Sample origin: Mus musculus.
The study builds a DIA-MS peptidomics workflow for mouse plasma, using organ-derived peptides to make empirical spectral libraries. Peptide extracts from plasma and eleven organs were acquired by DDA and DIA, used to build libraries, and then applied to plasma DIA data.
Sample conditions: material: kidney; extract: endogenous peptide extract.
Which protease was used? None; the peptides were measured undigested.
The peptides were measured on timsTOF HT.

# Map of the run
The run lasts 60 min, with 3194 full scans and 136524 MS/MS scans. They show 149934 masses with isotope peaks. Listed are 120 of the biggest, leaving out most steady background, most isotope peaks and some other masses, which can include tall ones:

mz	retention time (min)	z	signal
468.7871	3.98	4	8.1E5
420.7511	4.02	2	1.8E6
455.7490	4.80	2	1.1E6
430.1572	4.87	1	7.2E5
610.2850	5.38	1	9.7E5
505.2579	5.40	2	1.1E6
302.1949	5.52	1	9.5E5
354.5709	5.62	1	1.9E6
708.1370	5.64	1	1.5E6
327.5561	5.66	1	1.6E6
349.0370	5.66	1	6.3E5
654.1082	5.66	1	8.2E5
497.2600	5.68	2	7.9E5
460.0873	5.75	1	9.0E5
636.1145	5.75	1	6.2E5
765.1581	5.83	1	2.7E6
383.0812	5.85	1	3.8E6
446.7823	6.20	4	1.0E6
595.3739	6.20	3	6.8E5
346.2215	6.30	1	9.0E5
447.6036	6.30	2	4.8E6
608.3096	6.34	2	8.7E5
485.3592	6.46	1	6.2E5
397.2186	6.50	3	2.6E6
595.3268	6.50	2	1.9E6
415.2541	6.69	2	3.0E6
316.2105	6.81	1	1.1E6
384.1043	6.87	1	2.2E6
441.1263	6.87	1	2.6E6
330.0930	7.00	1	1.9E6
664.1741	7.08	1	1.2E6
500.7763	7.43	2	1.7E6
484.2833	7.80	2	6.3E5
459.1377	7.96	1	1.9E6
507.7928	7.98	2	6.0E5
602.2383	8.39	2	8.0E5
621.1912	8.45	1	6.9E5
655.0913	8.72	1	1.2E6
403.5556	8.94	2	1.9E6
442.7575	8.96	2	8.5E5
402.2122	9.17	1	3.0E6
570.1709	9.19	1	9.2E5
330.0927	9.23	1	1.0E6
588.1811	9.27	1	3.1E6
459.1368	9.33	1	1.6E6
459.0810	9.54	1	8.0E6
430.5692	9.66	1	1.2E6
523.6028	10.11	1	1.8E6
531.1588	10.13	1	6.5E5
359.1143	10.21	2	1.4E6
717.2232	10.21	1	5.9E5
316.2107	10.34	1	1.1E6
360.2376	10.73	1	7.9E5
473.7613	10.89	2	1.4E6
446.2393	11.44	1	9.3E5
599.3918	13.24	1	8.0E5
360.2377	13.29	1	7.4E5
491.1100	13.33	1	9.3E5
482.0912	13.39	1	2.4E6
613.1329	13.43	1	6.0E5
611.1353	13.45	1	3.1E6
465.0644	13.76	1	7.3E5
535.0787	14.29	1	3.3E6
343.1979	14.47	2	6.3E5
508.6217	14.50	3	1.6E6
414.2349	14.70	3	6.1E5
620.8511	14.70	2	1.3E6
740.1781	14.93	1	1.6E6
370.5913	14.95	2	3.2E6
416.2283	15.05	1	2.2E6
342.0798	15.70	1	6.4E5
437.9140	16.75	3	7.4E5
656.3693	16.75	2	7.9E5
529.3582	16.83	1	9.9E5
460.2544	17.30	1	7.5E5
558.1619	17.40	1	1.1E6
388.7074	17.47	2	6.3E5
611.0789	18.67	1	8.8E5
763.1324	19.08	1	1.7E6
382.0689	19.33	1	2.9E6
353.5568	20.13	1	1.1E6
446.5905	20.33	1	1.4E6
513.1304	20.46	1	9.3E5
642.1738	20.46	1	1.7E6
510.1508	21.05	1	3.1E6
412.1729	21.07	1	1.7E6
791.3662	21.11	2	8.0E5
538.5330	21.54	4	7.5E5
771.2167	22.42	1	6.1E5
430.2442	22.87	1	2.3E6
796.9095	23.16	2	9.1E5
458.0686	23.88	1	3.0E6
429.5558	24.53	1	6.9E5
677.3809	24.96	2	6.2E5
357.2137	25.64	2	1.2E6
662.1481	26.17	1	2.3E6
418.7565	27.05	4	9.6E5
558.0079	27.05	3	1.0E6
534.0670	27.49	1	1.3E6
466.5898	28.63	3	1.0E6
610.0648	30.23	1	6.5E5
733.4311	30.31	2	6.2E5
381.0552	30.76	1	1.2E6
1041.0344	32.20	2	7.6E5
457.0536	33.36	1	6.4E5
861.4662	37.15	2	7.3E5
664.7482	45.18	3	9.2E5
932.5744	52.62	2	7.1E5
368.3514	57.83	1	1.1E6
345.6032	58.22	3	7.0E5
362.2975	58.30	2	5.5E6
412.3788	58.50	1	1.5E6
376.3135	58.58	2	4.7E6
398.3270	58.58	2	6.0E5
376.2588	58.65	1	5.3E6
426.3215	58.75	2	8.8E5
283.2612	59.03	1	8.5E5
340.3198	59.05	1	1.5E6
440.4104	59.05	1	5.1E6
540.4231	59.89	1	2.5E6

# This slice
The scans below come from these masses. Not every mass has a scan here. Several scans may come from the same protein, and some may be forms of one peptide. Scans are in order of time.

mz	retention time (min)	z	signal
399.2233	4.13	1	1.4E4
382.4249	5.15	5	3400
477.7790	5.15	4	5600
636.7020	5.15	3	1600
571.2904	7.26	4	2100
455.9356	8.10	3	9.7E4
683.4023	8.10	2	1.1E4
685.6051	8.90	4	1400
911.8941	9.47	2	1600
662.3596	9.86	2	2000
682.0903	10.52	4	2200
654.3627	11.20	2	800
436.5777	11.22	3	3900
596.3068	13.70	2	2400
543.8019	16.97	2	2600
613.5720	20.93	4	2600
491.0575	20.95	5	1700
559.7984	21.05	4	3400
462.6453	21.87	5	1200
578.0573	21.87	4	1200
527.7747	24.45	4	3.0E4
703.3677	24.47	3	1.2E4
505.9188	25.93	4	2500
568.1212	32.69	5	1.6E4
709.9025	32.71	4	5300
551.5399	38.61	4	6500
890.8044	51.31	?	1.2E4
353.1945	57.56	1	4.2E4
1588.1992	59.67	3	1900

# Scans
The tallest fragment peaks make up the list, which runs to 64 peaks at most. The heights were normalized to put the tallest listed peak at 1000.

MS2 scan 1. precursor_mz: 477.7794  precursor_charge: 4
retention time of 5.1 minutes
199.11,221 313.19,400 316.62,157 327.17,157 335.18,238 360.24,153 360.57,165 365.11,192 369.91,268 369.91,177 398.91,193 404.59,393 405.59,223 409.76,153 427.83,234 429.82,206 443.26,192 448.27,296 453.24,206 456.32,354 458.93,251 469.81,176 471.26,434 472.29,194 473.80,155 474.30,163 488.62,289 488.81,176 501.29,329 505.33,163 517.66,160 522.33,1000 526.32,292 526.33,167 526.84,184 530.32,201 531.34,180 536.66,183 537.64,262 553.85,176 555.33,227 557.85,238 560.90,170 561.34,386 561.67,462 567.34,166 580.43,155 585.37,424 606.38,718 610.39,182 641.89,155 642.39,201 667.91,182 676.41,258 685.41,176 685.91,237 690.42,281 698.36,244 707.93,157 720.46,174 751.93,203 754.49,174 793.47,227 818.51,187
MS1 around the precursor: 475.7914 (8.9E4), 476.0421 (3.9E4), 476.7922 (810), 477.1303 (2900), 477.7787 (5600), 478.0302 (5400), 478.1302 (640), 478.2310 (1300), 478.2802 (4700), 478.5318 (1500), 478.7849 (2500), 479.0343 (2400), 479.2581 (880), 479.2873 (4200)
Marked peaks:
m/z 690.42: y7
m/z 818.51: y8
m/z 409.76: y8^2
m/z 473.80: y9^2
m/z 522.33: y10^2
m/z 557.85: y11^2
m/z 606.38: y12^2
m/z 404.59: y12^3
m/z 641.89: y13^2
m/z 685.41: y14^2
m/z 561.34: y17^3
m/z 676.41: y14-H2O^2
m/z 199.11: a2
m/z 313.19: int(PSK)
m/z 327.17: int(SAPA)
m/z 471.26: int(PSKSA)
m/z 474.30: y9^2 M+1
m/z 561.67: y17^3 M+1
m/z 642.39: y13^2 M+1
m/z 685.91: y14^2 M+1
Putative peptide: PEPSKSAPAPKKGSKKAIS (prob. 0.99)

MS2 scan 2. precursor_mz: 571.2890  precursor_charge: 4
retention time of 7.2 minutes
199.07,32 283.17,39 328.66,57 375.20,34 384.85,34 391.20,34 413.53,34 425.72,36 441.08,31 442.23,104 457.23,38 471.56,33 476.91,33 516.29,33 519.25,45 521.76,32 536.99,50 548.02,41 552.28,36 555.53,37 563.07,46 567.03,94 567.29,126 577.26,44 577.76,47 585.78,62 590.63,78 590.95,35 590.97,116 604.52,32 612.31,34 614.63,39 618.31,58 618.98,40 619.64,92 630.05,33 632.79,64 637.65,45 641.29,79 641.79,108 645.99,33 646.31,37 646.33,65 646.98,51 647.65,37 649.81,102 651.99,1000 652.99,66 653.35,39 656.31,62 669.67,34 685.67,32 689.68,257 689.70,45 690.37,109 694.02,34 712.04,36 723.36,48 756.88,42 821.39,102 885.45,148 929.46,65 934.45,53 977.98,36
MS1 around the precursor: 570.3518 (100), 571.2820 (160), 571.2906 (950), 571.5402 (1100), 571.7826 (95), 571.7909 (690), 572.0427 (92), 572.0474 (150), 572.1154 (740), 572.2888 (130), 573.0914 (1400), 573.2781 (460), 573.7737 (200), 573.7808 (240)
Marked peaks:
m/z 519.25: y4
m/z 656.31: y5
m/z 328.66: y5^2
m/z 457.23: y7^2
m/z 521.76: y8^2
m/z 585.78: y9^2
m/z 649.81: y10^2
m/z 756.88: y12^2
m/z 821.39: y13^2
m/z 885.45: y14^2
m/z 590.63: y14^3
m/z 619.64: y15^3
m/z 651.99: y16^3
m/z 689.68: y17^3
m/z 723.36: y18^3
m/z 669.67: b17^3
m/z 577.26: y9-NH3^2
m/z 641.29: y10-NH3^2
m/z 199.07: b2-NH3
m/z 612.31: b11-NH3^2
m/z 567.03: p-NH3^4
m/z 442.23: int(PSKE)
m/z 577.76: y9-NH3^2 M+1
m/z 641.79: y10-NH3^2 M+1
Putative peptide: NTLPSKETIQQEKEHNERT (prob. 0.99)

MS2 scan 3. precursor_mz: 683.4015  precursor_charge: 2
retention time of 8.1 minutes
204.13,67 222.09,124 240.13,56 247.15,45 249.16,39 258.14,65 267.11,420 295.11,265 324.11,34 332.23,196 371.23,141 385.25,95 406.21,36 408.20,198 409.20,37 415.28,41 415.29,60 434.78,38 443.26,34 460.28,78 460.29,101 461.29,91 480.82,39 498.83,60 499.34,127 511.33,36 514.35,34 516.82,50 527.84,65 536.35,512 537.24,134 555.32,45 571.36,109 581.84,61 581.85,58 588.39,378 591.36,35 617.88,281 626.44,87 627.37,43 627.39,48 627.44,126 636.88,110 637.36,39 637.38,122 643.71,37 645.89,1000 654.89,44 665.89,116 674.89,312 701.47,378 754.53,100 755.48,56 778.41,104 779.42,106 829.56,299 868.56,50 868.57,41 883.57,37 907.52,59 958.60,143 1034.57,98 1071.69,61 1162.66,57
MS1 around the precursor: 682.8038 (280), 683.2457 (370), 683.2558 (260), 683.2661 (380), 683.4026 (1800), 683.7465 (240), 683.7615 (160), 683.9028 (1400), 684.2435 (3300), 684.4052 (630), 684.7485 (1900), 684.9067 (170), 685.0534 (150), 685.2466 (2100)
Marked peaks:
m/z 204.13: y2
m/z 332.23: y3
m/z 460.28: y4
m/z 588.39: y5
m/z 701.47: y6
m/z 829.56: y7
m/z 415.29: y7^2
m/z 958.60: y8
m/z 1071.69: y9
m/z 536.35: y9^2
m/z 617.88: y10^2
m/z 295.11: b2
m/z 408.20: b3
m/z 537.24: b4
m/z 778.41: b6
m/z 1034.57: b8
m/z 1162.66: b9
m/z 581.84: b9^2
m/z 645.89: b10^2
m/z 443.26: y4-NH3
m/z 571.36: y5-NH3
m/z 527.84: y9-NH3^2
m/z 636.88: b10-H2O^2
m/z 637.36: b10-NH3^2
m/z 267.11: a2
m/z 674.89: p-NH3^2
m/z 371.23: int(LEK)
m/z 385.25: int(KQK)
m/z 779.42: b6 M+1
Putative peptide: MYLEKLKQKKG (prob. 0.99)

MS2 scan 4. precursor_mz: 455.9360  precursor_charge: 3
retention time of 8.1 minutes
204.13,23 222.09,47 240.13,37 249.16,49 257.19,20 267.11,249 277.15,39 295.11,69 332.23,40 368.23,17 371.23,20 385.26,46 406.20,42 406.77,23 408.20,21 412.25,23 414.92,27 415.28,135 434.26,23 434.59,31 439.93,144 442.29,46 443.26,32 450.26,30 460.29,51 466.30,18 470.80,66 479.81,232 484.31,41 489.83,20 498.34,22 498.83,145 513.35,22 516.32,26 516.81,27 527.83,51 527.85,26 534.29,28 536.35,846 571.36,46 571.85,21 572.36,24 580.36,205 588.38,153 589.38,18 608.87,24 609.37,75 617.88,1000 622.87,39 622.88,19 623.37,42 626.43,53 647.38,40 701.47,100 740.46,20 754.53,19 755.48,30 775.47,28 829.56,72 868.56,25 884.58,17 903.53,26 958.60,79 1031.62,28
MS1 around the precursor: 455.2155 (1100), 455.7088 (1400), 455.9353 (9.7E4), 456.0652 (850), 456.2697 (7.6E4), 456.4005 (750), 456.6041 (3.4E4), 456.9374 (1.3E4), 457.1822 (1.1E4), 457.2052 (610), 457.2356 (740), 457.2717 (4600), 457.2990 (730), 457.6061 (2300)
Same neutral mass as scan 3, in a different charge state and at about the same time. The peaks in common include scan 3's y4, y5, y6, y7, y7^2, y8, y9^2 and y10^2.
Marked peaks:
m/z 332.23: y3
m/z 460.29: y4
m/z 588.38: y5
m/z 701.47: y6
m/z 829.56: y7
m/z 415.28: y7^2
m/z 958.60: y8
m/z 479.81: y8^2
m/z 536.35: y9^2
m/z 617.88: y10^2
m/z 412.25: y10^3
m/z 295.11: b2
m/z 408.20: b3
m/z 443.26: y4-NH3
m/z 571.36: y5-NH3
m/z 406.77: y7-NH3^2
m/z 470.80: y8-H2O^2
m/z 527.83: y9-NH3^2
m/z 608.87: y10-H2O^2
m/z 609.37: y10-NH3^2
m/z 267.11: a2
m/z 450.26: p-NH3^3
m/z 277.15: int(YL)
m/z 371.23: int(LEK)
m/z 385.26: int(KQK)
m/z 406.20: int(YLE)
m/z 484.31: int(LEKL)
m/z 498.34: int(KLKQ)
m/z 513.35: int(KQKK)
m/z 534.29: int(YLEK)
Putative peptide: MYLEKLKQKKG (prob. 0.99)

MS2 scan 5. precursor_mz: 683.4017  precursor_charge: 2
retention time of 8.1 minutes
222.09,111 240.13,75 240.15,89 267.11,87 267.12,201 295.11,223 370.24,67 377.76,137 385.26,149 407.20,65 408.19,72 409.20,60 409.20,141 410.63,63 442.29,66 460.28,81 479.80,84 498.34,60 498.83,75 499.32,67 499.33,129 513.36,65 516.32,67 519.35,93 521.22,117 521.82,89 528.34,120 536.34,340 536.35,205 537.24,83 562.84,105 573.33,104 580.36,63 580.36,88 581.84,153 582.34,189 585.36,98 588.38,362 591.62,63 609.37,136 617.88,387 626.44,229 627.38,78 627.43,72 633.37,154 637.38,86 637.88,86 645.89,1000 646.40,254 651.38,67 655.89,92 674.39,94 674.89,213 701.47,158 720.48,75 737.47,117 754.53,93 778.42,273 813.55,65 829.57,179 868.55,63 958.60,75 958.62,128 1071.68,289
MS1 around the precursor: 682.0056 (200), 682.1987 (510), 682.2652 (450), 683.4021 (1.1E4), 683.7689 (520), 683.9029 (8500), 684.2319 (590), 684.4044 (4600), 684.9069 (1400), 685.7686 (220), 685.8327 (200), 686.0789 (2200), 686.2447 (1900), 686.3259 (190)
The same precursor as scan 3 and at about the same time. Recurring here: that scan's y4, y5, y6, y7, y8, y9, y9^2 and y10^2.
Marked peaks:
m/z 460.28: y4
m/z 588.38: y5
m/z 701.47: y6
m/z 829.57: y7
m/z 958.60: y8
m/z 479.80: y8^2
m/z 1071.68: y9
m/z 536.34: y9^2
m/z 617.88: y10^2
m/z 295.11: b2
m/z 537.24: b4
m/z 778.42: b6
m/z 581.84: b9^2
m/z 645.89: b10^2
m/z 609.37: y10-NH3^2
m/z 573.33: b9-NH3^2
m/z 637.38: b10-NH3^2
m/z 267.12: a2
m/z 674.39: p-H2O^2
m/z 674.89: p-NH3^2
m/z 385.26: int(KQK)
m/z 499.32: int(EKLK)
m/z 582.34: b9^2 M+1
m/z 637.88: b10-NH3^2 M+1
Putative peptide: MYLEKLKQKKG (prob. 0.99)

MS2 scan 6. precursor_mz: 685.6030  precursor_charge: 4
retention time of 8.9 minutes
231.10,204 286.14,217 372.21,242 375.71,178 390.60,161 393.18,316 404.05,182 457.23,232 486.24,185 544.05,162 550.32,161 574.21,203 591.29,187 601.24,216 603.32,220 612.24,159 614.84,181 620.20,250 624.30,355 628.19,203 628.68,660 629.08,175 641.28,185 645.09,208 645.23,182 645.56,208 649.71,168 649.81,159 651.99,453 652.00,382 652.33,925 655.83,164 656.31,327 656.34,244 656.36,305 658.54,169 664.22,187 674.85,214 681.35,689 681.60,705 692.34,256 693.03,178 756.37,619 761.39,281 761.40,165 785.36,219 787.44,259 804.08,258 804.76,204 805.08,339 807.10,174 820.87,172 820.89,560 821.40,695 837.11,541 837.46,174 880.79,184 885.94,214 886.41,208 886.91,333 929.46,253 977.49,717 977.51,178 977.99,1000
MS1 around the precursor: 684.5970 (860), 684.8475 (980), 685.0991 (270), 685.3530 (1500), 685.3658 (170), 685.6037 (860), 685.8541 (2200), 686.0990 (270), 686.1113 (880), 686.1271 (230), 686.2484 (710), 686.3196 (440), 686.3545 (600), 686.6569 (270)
Compared with scan 2, the neutral mass is about 457.26 Da heavier. Shared peaks include that scan's y5, y7^2, y10^2, y13^2 and y16^3.
Marked peaks:
m/z 656.31: y5
m/z 785.36: y6
m/z 393.18: y6^2
m/z 457.23: y7^2
m/z 649.81: y10^2
m/z 821.40: y13^2
m/z 977.49: y16^2
m/z 652.00: y16^3
m/z 761.39: y19^3
m/z 804.08: y20^3
m/z 837.11: y21^3
m/z 231.10: b2
m/z 641.28: y10-NH3^2
m/z 656.34: b12-NH3^2
m/z 681.35: p-NH3^4
m/z 977.99: y16^2 M+1
Putative peptide: TEVKNTLPSKETIQQEKEHNERT (prob. 0.90)

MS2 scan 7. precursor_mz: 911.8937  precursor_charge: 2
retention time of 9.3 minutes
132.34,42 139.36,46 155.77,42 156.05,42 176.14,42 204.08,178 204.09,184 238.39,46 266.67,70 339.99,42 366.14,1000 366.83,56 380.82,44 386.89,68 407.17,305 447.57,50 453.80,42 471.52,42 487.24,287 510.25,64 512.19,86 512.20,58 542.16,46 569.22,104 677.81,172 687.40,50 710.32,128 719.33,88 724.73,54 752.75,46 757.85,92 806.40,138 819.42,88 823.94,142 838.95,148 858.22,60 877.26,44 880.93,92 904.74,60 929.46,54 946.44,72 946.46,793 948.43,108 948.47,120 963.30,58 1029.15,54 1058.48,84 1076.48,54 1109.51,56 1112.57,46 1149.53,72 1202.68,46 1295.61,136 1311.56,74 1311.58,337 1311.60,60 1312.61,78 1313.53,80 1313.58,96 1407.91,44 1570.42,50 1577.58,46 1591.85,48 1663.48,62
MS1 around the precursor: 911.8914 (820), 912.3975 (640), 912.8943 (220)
Marked peaks: no assignments
Putative peptide: no peptide assigned

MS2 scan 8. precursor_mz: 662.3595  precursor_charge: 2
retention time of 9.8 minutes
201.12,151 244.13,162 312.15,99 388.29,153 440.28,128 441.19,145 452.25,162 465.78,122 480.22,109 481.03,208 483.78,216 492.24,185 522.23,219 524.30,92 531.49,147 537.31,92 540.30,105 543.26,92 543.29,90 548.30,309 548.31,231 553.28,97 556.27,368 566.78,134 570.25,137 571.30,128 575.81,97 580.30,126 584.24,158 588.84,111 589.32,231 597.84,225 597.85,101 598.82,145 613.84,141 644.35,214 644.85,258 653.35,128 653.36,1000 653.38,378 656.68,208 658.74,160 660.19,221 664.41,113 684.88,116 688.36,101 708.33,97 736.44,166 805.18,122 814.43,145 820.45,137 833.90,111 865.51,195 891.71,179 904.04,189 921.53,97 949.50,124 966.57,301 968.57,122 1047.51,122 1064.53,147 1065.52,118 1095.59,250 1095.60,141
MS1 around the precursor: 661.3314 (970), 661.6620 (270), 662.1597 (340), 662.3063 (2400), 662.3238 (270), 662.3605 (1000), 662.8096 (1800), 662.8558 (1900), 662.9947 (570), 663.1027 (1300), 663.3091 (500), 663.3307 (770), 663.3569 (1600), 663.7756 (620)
Marked peaks:
m/z 388.29: y3
m/z 865.51: y7
m/z 966.57: y8
m/z 483.78: y8^2
m/z 1095.60: y9
m/z 548.30: y9^2
m/z 597.84: y10^2
m/z 1064.53: b9
m/z 588.84: y10-H2O^2
m/z 589.32: y10-NH3^2
m/z 441.19: b4-H2O
m/z 1047.51: b9-NH3
m/z 580.30: b10-H2O^2
m/z 201.12: a2
m/z 653.36: p-H2O^2
Putative peptide: EVETFDKSKLK (prob. 0.99)

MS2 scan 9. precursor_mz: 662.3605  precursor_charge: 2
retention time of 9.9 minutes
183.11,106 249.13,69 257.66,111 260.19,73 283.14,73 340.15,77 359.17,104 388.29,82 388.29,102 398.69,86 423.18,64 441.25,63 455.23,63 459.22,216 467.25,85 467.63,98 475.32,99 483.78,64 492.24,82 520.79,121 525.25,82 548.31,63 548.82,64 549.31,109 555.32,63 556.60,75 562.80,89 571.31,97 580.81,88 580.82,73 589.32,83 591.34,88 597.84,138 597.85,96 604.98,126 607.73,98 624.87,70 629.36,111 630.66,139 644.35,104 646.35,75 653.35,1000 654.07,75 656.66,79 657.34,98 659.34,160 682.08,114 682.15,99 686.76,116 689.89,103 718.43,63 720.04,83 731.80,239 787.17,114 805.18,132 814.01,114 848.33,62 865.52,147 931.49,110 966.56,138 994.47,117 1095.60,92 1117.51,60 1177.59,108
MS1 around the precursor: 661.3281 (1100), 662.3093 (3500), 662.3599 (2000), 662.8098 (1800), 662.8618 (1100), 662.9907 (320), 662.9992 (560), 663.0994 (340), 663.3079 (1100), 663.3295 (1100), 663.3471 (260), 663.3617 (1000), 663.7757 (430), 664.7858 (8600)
The same precursor as scan 8 and at about the same time. Shared peaks include that scan's y3, y7, y8, y8^2, y9, y9^2 and y10^2.
Marked peaks:
m/z 260.19: y2
m/z 388.29: y3
m/z 475.32: y4
m/z 718.43: y6
m/z 865.52: y7
m/z 966.56: y8
m/z 483.78: y8^2
m/z 1095.60: y9
m/z 548.31: y9^2
m/z 597.84: y10^2
m/z 459.22: b4
m/z 1177.59: b10
m/z 589.32: y10-NH3^2
m/z 340.15: b3-H2O
m/z 653.35: p-H2O^2
m/z 492.24: int(TFDK)
Putative peptide: EVETFDKSKLK (prob. 0.99)

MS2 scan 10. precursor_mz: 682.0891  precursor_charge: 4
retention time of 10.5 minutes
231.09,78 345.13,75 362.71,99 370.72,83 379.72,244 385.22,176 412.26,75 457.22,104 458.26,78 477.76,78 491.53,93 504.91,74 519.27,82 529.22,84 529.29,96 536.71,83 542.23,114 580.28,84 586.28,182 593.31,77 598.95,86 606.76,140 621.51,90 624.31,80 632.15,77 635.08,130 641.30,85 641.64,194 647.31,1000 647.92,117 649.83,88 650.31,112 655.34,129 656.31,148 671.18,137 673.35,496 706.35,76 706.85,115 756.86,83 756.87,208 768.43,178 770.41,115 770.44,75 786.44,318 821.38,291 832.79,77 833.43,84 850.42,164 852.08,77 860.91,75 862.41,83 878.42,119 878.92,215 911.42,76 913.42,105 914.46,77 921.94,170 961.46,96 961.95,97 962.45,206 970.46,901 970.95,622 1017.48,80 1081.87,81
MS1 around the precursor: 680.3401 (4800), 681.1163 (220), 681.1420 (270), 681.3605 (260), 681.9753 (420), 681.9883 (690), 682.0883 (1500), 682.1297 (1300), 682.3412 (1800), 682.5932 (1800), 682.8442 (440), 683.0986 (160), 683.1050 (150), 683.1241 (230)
Marked peaks:
m/z 656.31: y5
m/z 457.22: y7^2
m/z 706.35: y11^2
m/z 756.87: y12^2
m/z 504.91: y12^3
m/z 821.38: y13^2
m/z 878.42: y14^2
m/z 921.94: y15^2
m/z 970.46: y16^2
m/z 647.31: y16^3
m/z 458.26: b4
m/z 673.35: b6
m/z 786.44: b7
m/z 641.30: y10-NH3^2
m/z 913.42: y15-NH3^2
m/z 961.46: y16-H2O^2
m/z 961.95: y16-NH3^2
m/z 655.34: b6-H2O
m/z 768.43: b7-H2O
m/z 833.43: b15-H2O^2
m/z 706.85: y11^2 M+1
m/z 878.92: y14^2 M+1
m/z 962.45: y16-NH3^2 M+1
Putative peptide: TEVKNTLPSNETIQQEKEHNERT (prob. 0.90)

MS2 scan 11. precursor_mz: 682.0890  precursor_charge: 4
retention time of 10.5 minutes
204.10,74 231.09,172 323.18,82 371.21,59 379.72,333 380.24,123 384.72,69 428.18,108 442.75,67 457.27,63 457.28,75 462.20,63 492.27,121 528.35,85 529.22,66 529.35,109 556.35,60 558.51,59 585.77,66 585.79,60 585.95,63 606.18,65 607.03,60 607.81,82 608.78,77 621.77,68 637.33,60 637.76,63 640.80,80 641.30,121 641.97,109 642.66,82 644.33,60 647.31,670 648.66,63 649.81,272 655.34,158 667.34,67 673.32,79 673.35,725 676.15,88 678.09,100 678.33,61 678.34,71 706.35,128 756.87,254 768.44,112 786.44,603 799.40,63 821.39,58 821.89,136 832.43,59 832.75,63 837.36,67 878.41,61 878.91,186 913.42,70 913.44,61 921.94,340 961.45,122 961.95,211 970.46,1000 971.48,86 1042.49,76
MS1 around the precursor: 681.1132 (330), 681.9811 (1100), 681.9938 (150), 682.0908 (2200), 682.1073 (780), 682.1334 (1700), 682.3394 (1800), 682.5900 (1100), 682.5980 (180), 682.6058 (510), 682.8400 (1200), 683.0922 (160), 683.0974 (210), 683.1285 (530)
The same precursor as scan 10 and at about the same time. Recurring here: that scan's b7, y11^2, y12^2, y13^2, y14^2, y15^2, y16^2 and y16^3.
Marked peaks:
m/z 913.44: y7
m/z 1042.49: y8
m/z 585.77: y9^2
m/z 649.81: y10^2
m/z 706.35: y11^2
m/z 756.87: y12^2
m/z 821.39: y13^2
m/z 878.41: y14^2
m/z 585.95: y14^3
m/z 921.94: y15^2
m/z 970.46: y16^2
m/z 647.31: y16^3
m/z 799.40: y20^3
m/z 832.43: y21^3
m/z 231.09: b2
m/z 673.35: b6
m/z 786.44: b7
m/z 640.80: y10-H2O^2
m/z 641.30: y10-NH3^2
m/z 913.42: y15-NH3^2
m/z 961.45: y16-H2O^2
m/z 961.95: y16-NH3^2
m/z 655.34: b6-H2O
m/z 768.44: b7-H2O
m/z 384.72: b7-H2O^2
m/z 428.18: int(PSNE)
m/z 457.27: int(KNTL)
m/z 529.22: int(PSNET)
Putative peptide: TEVKNTLPSNETIQQEKEHNERT (prob. 0.99)

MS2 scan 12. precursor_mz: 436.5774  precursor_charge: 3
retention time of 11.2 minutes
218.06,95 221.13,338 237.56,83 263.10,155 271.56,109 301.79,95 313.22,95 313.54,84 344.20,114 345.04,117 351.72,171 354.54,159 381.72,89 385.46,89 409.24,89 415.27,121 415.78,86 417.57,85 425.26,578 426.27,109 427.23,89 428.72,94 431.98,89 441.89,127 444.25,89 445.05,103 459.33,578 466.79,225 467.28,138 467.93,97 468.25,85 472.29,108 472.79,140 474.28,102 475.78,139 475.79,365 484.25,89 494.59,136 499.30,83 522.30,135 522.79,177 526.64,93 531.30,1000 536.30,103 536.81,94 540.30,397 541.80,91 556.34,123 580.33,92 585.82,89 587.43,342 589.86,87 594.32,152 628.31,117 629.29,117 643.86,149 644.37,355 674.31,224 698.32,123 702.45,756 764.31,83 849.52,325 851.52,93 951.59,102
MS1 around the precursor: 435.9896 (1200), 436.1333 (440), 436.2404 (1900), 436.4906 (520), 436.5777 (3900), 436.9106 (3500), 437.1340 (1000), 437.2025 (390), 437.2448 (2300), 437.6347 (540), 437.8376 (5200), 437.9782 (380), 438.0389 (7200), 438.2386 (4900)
Marked peaks:
m/z 459.33: y4
m/z 587.43: y5
m/z 702.45: y6
m/z 351.72: y6^2
m/z 849.52: y7
m/z 425.26: y7^2
m/z 475.79: y8^2
m/z 540.30: y9^2
m/z 466.79: y8-H2O^2
m/z 467.28: y8-NH3^2
m/z 531.30: y9-H2O^2
m/z 263.10: int(FD)
m/z 313.22: int(AKL)
Putative peptide: EVETFDKAKLK (prob. 0.99)

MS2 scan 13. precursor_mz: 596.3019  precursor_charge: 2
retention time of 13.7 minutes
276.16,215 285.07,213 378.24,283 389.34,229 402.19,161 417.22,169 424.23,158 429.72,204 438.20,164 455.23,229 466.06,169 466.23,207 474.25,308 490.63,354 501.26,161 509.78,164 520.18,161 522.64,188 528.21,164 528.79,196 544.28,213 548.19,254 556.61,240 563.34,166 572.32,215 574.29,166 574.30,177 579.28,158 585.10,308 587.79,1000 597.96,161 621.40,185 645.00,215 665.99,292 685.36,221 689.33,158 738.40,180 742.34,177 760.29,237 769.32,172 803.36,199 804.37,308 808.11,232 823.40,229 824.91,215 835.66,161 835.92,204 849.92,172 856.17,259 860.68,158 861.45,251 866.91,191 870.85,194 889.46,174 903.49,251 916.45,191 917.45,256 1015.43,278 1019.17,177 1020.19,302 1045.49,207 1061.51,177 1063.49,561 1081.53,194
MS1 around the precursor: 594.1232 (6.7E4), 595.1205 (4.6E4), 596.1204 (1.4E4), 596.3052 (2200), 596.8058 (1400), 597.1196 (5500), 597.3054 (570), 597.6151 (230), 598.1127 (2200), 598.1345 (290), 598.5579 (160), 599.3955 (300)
Marked peaks:
m/z 276.16: y2
m/z 1063.49: y10
m/z 455.23: b5
m/z 689.33: b7
m/z 803.36: b8
m/z 402.19: b8^2
m/z 916.45: b9
m/z 1045.49: b10
m/z 466.23: y8-H2O^2
m/z 438.20: b5-NH3
m/z 587.79: p-NH3^2
Putative peptide: KGGPDFSNLEK (prob. 0.95)

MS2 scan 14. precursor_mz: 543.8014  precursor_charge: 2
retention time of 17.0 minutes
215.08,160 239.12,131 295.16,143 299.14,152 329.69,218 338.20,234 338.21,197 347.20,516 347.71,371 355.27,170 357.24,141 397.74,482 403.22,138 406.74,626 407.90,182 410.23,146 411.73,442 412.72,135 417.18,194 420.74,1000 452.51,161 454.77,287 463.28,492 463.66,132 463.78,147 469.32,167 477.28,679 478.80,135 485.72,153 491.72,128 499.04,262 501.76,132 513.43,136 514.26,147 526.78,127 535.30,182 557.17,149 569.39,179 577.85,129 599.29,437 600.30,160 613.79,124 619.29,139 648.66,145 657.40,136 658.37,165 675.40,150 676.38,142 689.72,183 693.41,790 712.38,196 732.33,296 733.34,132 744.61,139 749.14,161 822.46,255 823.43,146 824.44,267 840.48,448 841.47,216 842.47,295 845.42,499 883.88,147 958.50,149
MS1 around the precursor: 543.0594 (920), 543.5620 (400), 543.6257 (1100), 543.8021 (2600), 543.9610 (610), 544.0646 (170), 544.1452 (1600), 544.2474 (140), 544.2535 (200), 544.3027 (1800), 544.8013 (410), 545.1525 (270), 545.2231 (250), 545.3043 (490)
Marked peaks:
m/z 732.33: y6
m/z 845.42: y7
m/z 958.50: y8
m/z 355.27: b3
m/z 469.32: b4
m/z 693.41: b6
m/z 347.20: b6^2
m/z 840.48: b7
m/z 420.74: b7^2
m/z 477.28: b8^2
m/z 675.40: b6-H2O
m/z 676.38: b6-NH3
m/z 338.20: b6-H2O^2
m/z 822.46: b7-H2O
m/z 823.43: b7-NH3
m/z 411.73: b7-H2O^2
m/z 535.30: p-NH3^2
Putative peptide: KIINHSFID (prob. 0.98)

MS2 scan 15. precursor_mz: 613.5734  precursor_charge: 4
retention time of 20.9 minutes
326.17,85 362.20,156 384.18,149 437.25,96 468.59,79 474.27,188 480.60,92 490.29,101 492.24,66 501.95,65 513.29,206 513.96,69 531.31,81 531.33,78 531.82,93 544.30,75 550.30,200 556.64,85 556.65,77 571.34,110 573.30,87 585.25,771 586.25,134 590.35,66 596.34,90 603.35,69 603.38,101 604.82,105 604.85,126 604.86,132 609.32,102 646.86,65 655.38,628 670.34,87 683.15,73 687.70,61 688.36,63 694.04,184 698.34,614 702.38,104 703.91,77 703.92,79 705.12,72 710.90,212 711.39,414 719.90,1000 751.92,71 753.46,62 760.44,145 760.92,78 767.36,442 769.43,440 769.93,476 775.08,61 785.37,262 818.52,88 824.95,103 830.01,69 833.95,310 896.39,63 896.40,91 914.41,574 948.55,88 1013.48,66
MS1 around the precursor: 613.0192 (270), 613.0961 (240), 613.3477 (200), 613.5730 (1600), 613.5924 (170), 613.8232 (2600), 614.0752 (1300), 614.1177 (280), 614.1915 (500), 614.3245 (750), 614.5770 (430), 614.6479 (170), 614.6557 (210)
Marked peaks:
m/z 362.20: y3
m/z 490.29: y4
m/z 603.38: y5
m/z 818.52: y7
m/z 531.33: y9^2
m/z 604.85: y10^2
m/z 655.38: y11^2
m/z 437.25: y11^3
m/z 719.90: y12^2
m/z 769.43: y13^2
m/z 513.29: y13^3
m/z 833.95: y14^2
m/z 585.25: b5
m/z 698.34: b6
m/z 785.37: b7
m/z 914.41: b8
m/z 1013.48: b9
m/z 596.34: y10-NH3^2
m/z 646.86: y11-NH3^2
m/z 710.90: y12-H2O^2
m/z 711.39: y12-NH3^2
m/z 760.44: y13-H2O^2
m/z 760.92: y13-NH3^2
m/z 824.95: y14-H2O^2
m/z 767.36: b7-H2O
m/z 384.18: b7-H2O^2
m/z 896.40: b8-H2O
m/z 670.34: a6
m/z 609.32: p-NH3^4
m/z 326.17: int(PDL)
m/z 492.24: int(TFDK)
m/z 769.93: y13^2 M+1
Putative peptide: (ac)-SDKPDLSEVETFDKSKLKKTN (prob. 0.99)

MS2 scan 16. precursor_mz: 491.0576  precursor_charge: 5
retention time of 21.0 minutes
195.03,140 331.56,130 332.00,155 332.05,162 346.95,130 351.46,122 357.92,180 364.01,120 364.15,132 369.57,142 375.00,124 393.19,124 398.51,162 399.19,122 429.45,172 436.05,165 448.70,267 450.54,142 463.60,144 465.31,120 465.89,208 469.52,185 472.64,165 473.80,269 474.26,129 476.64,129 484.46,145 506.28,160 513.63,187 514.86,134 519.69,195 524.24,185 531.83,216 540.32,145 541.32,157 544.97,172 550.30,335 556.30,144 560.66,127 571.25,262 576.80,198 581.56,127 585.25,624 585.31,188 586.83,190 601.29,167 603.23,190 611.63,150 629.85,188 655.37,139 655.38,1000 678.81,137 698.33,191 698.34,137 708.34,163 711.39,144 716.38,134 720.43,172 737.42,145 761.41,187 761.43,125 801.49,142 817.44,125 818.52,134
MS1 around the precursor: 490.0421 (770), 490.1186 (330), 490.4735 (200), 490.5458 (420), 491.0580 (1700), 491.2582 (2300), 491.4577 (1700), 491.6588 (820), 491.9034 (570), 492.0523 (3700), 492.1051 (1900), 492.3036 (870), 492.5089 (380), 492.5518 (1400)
The same neutral mass as scan 15, in a different charge state and at about the same time. Recurring here: scan 15's b5, b6, y7 and y11^2.
Marked peaks:
m/z 818.52: y7
m/z 473.80: y8^2
m/z 655.38: y11^2
m/z 556.30: y14^3
m/z 585.31: y15^3
m/z 585.25: b5
m/z 698.33: b6
m/z 393.19: b7^2
m/z 801.49: y7-NH3
m/z 711.39: y12-NH3^2
m/z 448.70: b8-H2O^2
m/z 364.15: int(TFD)
Putative peptide: (ac)-SDKPDLSEVETFDKSKLKKTN (prob. 0.90)

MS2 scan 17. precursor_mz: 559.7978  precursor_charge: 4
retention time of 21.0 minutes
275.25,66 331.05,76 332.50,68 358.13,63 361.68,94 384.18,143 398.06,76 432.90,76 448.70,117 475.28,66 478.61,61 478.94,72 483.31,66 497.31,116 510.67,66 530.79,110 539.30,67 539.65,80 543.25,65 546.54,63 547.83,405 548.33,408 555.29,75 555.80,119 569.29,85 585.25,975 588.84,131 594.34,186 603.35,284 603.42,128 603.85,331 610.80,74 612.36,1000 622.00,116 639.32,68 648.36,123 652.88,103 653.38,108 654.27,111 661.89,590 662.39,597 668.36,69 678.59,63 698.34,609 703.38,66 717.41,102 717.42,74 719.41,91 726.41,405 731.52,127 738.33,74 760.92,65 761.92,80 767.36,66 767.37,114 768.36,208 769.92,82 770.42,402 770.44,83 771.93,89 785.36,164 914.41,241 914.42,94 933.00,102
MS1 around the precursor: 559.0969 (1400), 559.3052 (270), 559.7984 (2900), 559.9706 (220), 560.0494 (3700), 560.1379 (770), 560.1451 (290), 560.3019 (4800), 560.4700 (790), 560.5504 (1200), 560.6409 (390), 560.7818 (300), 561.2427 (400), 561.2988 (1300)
Relative to scan 16, this peptide measures about 215.09 Da lighter. The peaks in common include scan 16's b5 and b6. Shifted by that mass, divided by the ion's charge: scan 16's y7 to 603.42 (y5 here), y11^2 to 547.83 (y9^2 here).
Marked peaks:
m/z 603.42: y5
m/z 731.52: y6
m/z 497.31: y8^2
m/z 547.83: y9^2
m/z 612.36: y10^2
m/z 661.89: y11^2
m/z 726.41: y12^2
m/z 769.92: y13^2
m/z 622.00: y16^3
m/z 585.25: b5
m/z 698.34: b6
m/z 785.36: b7
m/z 914.41: b8
m/z 603.35: y10-H2O^2
m/z 603.85: y10-NH3^2
m/z 652.88: y11-H2O^2
m/z 653.38: y11-NH3^2
m/z 717.41: y12-H2O^2
m/z 760.92: y13-H2O^2
m/z 767.36: b7-H2O
m/z 384.18: b7-H2O^2
m/z 448.70: b8-H2O^2
m/z 555.29: p-H2O^4
m/z 548.33: y9^2 M+1
m/z 662.39: y11^2 M+1
Putative peptide: (ac)-SDKPDLSEVETFDKSKLKK (prob. 0.99)

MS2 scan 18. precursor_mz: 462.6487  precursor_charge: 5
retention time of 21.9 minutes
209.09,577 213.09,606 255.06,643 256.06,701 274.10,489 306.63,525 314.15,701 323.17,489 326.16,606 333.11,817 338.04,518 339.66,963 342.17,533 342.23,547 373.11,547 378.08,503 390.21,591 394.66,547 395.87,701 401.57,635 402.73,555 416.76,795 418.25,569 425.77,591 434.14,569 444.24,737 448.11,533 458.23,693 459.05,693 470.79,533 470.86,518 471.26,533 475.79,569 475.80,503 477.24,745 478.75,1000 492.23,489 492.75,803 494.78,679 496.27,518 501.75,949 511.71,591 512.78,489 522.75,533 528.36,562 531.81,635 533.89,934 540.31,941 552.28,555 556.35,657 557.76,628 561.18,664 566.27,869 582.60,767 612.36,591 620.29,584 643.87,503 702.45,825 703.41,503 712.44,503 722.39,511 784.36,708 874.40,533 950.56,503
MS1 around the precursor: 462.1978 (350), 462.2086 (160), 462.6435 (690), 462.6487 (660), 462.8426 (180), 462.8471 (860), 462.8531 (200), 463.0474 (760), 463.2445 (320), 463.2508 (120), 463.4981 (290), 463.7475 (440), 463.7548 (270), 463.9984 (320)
Compared with scan 12, the neutral mass is about 1001.50 Da heavier. The peaks in common include that scan's y6, y8^2 and y9^2.
Marked peaks:
m/z 702.45: y6
m/z 950.56: y8
m/z 475.79: y8^2
m/z 540.31: y9^2
m/z 458.23: b8^2
m/z 501.75: b9^2
m/z 566.27: b10^2
m/z 531.81: y9-NH3^2
m/z 784.36: b7-H2O
m/z 492.75: b9-H2O^2
m/z 557.76: b10-NH3^2
m/z 459.05: p-H2O^5
Putative peptide: KMSDKPDLSEVETFDKAKLK (prob. 0.90)

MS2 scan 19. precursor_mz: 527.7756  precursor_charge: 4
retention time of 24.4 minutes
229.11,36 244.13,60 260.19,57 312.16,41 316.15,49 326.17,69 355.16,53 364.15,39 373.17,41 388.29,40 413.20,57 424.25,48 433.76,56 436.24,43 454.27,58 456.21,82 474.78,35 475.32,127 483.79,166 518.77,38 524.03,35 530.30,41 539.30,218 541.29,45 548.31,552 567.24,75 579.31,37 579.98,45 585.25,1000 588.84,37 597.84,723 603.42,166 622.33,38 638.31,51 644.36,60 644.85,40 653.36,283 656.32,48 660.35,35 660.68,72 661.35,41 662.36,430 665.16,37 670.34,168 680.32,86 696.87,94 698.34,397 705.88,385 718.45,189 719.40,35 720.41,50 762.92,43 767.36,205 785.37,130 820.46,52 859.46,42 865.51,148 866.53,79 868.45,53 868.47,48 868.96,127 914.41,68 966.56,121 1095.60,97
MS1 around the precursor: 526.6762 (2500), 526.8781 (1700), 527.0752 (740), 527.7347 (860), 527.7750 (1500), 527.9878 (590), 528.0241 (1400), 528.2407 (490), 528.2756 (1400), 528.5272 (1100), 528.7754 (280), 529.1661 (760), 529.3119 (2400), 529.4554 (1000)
Against scan 17, the neutral mass is about 128.09 Da lighter. Shared peaks include scan 17's b5, b6, b7 and b8. Shifted by that mass, divided by the ion's charge: scan 17's y5 to 475.32 (y4 here), y6 to 603.42 (y5 here), y9^2 to 483.79 (y8^2 here), y10^2 to 548.31 (y9^2 here), y11^2 to 597.84 (y10^2 here).
Marked peaks:
m/z 260.19: y2
m/z 388.29: y3
m/z 475.32: y4
m/z 603.42: y5
m/z 718.45: y6
m/z 865.51: y7
m/z 966.56: y8
m/z 483.79: y8^2
m/z 1095.60: y9
m/z 548.31: y9^2
m/z 597.84: y10^2
m/z 662.36: y11^2
m/z 705.88: y12^2
m/z 868.45: y15^2
m/z 579.31: y15^3
m/z 660.35: y17^3
m/z 373.17: b3
m/z 585.25: b5
m/z 698.34: b6
m/z 785.37: b7
m/z 914.41: b8
m/z 424.25: y7-H2O^2
m/z 474.78: y8-H2O^2
m/z 539.30: y9-H2O^2
m/z 588.84: y10-H2O^2
m/z 653.36: y11-H2O^2
m/z 696.87: y12-H2O^2
m/z 859.46: y15-H2O^2
m/z 355.16: b3-H2O
m/z 567.24: b5-H2O
m/z 680.32: b6-H2O
m/z 767.36: b7-H2O
m/z 670.34: a6
m/z 244.13: int(DK)
m/z 326.17: int(PDL)
m/z 413.20: int(PDLS)
m/z 454.27: int(KPDL)
m/z 456.21: int(DKPD)
m/z 660.68: y17^3 M+1
Putative peptide: (ac)-SDKPDLSEVETFDKSKLK (prob. 0.99)

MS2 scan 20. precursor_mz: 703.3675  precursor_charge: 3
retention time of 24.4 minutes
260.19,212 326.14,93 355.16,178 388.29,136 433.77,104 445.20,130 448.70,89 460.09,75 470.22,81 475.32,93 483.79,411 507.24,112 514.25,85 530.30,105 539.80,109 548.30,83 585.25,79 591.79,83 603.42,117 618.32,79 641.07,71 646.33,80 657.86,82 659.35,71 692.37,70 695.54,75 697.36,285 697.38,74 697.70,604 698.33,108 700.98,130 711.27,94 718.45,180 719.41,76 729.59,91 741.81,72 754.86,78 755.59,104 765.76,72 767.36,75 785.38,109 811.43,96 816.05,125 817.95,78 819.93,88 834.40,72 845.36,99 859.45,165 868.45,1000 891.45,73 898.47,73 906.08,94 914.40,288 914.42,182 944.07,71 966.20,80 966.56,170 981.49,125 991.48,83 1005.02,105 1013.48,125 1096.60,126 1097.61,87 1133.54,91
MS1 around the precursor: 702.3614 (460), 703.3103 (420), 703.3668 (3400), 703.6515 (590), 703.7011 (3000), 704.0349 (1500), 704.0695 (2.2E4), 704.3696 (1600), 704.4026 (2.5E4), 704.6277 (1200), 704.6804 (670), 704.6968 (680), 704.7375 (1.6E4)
The same neutral mass as scan 19, in a different charge state and at about the same time. Recurring here: that scan's y3, y4, y5, y6, y8, y8^2, y9^2 and y15^2.
Marked peaks:
m/z 260.19: y2
m/z 388.29: y3
m/z 475.32: y4
m/z 603.42: y5
m/z 718.45: y6
m/z 966.56: y8
m/z 483.79: y8^2
m/z 548.30: y9^2
m/z 819.93: y14^2
m/z 868.45: y15^2
m/z 470.22: b4
m/z 585.25: b5
m/z 698.33: b6
m/z 785.38: b7
m/z 914.40: b8
m/z 1013.48: b9
m/z 507.24: b9^2
m/z 981.49: b17^2
m/z 539.80: y9-NH3^2
m/z 811.43: y14-NH3^2
m/z 859.45: y15-H2O^2
m/z 355.16: b3-H2O
m/z 767.36: b7-H2O
m/z 448.70: b8-H2O^2
m/z 697.36: p-H2O^3
m/z 697.70: p-NH3^3
Putative peptide: (ac)-SDKPDLSEVETFDKSKLK (prob. 0.99)

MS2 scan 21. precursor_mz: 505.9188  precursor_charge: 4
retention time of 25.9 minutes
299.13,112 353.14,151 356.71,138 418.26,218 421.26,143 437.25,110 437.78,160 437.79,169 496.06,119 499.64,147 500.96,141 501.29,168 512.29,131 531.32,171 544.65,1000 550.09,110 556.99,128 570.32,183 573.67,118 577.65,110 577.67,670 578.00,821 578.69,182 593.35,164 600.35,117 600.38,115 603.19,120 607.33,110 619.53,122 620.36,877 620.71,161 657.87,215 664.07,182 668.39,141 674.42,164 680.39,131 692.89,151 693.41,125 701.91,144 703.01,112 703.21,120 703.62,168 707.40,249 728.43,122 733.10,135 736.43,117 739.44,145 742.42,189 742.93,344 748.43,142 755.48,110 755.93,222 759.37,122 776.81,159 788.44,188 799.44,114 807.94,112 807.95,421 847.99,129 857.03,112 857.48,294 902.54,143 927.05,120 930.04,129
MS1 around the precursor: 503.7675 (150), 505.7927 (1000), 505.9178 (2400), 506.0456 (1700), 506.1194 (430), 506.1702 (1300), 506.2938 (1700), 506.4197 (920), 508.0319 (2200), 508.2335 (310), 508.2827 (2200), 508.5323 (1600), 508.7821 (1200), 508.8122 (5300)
Marked peaks: no assignments
Putative peptide: none found

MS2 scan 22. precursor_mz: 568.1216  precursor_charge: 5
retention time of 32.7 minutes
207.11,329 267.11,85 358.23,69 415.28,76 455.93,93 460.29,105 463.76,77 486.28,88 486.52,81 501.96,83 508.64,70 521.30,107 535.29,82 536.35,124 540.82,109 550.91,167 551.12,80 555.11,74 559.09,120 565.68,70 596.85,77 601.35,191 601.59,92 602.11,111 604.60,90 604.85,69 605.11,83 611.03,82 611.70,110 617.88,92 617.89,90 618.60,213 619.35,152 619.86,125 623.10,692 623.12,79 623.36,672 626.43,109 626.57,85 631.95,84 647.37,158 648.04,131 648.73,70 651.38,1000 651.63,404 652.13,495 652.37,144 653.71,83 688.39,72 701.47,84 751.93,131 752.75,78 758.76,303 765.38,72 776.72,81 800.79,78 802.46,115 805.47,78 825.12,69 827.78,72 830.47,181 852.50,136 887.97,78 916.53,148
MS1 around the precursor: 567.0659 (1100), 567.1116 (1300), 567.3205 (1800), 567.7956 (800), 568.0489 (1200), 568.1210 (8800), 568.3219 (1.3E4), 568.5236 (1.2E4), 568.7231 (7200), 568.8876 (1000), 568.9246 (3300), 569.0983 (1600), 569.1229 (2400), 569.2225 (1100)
Compared with scan 5, this peptide measures about 1470.78 Da heavier. Recurring here: that scan's y4, y6, y9^2 and y10^2.
Marked peaks:
m/z 460.29: y4
m/z 701.47: y6
m/z 415.28: y7^2
m/z 536.35: y9^2
m/z 617.88: y10^2
m/z 455.93: y11^3
m/z 751.93: y12^2
m/z 611.03: y15^3
m/z 653.71: y16^3
m/z 758.76: y19^3
m/z 830.47: y21^3
m/z 521.30: y22^5
m/z 765.38: b7
m/z 207.11: a2
Putative peptide: SFISKDSIQKSLHMYLEKLKQKKG (prob. 0.99)

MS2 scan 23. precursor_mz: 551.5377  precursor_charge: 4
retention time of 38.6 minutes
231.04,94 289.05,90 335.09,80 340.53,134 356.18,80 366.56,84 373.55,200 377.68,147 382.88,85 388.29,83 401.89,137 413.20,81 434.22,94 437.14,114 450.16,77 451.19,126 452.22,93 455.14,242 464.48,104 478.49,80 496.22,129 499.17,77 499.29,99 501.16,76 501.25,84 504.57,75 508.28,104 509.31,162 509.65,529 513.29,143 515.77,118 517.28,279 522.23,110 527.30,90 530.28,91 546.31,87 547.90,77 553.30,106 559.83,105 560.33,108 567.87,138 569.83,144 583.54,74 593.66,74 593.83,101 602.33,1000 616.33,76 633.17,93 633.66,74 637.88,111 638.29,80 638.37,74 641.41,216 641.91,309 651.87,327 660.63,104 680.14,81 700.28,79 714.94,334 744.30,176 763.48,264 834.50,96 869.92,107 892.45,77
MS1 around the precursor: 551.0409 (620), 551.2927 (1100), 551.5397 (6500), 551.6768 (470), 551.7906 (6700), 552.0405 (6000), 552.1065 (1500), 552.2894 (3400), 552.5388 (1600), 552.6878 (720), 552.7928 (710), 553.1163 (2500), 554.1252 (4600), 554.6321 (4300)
Marked peaks: no assignments
Putative peptide: no reliable match

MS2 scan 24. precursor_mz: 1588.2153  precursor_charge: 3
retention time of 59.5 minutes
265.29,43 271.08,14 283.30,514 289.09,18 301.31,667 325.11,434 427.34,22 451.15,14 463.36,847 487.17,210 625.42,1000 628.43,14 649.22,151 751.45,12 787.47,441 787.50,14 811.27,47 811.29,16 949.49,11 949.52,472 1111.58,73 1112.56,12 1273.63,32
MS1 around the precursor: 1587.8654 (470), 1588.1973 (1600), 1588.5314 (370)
Marked peaks: no assignments
Putative peptide: none found

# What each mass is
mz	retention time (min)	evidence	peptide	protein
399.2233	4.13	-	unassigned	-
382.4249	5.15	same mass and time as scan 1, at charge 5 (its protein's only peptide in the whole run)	PEPSKSAPAPKKGSKKAIS	H2bc3 (rests on one peptide)
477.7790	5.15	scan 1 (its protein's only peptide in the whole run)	PEPSKSAPAPKKGSKKAIS	H2bc3 (rests on one peptide)
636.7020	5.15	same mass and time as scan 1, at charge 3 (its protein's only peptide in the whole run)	PEPSKSAPAPKKGSKKAIS	H2bc3 (rests on one peptide)
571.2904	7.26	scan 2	NTLPSKETIQQEKEHNERT	Tmsb15l
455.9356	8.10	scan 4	MYLEKLKQKKG	Eci1
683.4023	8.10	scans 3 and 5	MYLEKLKQKKG	Eci1
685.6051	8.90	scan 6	TEVKNTLPSKETIQQEKEHNERT	Tmsb15l
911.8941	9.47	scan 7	unassigned	-
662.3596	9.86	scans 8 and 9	EVETFDKSKLK	Tmsb15l
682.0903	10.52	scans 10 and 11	TEVKNTLPSNETIQQEKEHNERT	a variant or close relative of Tmsb15l
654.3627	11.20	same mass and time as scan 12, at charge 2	EVETFDKAKLK	Tmsb15l
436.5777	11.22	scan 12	EVETFDKAKLK	Tmsb15l
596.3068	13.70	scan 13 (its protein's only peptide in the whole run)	KGGPDFSNLEK	Nudcd2 (rests on one peptide)
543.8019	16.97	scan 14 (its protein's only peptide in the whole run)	KIINHSFID	Mt-Cyb (rests on one peptide)
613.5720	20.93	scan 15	(ac)-SDKPDLSEVETFDKSKLKKTN	Tmsb15l
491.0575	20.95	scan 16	(ac)-SDKPDLSEVETFDKSKLKKTN	Tmsb15l
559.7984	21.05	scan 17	(ac)-SDKPDLSEVETFDKSKLKK	Tmsb15l
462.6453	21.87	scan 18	KMSDKPDLSEVETFDKAKLK	Tmsb15l
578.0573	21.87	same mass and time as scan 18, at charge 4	KMSDKPDLSEVETFDKAKLK	Tmsb15l
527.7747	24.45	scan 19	(ac)-SDKPDLSEVETFDKSKLK	Tmsb15l
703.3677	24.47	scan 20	(ac)-SDKPDLSEVETFDKSKLK	Tmsb15l
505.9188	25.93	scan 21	unassigned	-
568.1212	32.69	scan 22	SFISKDSIQKSLHMYLEKLKQKKG	Eci1
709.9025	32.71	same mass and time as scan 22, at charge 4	SFISKDSIQKSLHMYLEKLKQKKG	Eci1
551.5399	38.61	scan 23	unassigned	-
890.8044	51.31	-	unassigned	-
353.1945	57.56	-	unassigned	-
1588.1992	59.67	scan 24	unassigned	-

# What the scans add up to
- Scans 2, 6, 8, 9, 10, 11, 12, 15, 16, 17, 18, 19 and 20: 9 peptides of Thymosin beta 15b like (Tmsb15l, Q8C0W0) or of its close relatives.
- Scans 3, 4, 5 and 22: 2 peptides of Enoyl-CoA delta isomerase 1, mitochondrial (Eci1, P42125). These scans cover residues 266-289 of its 289 residues.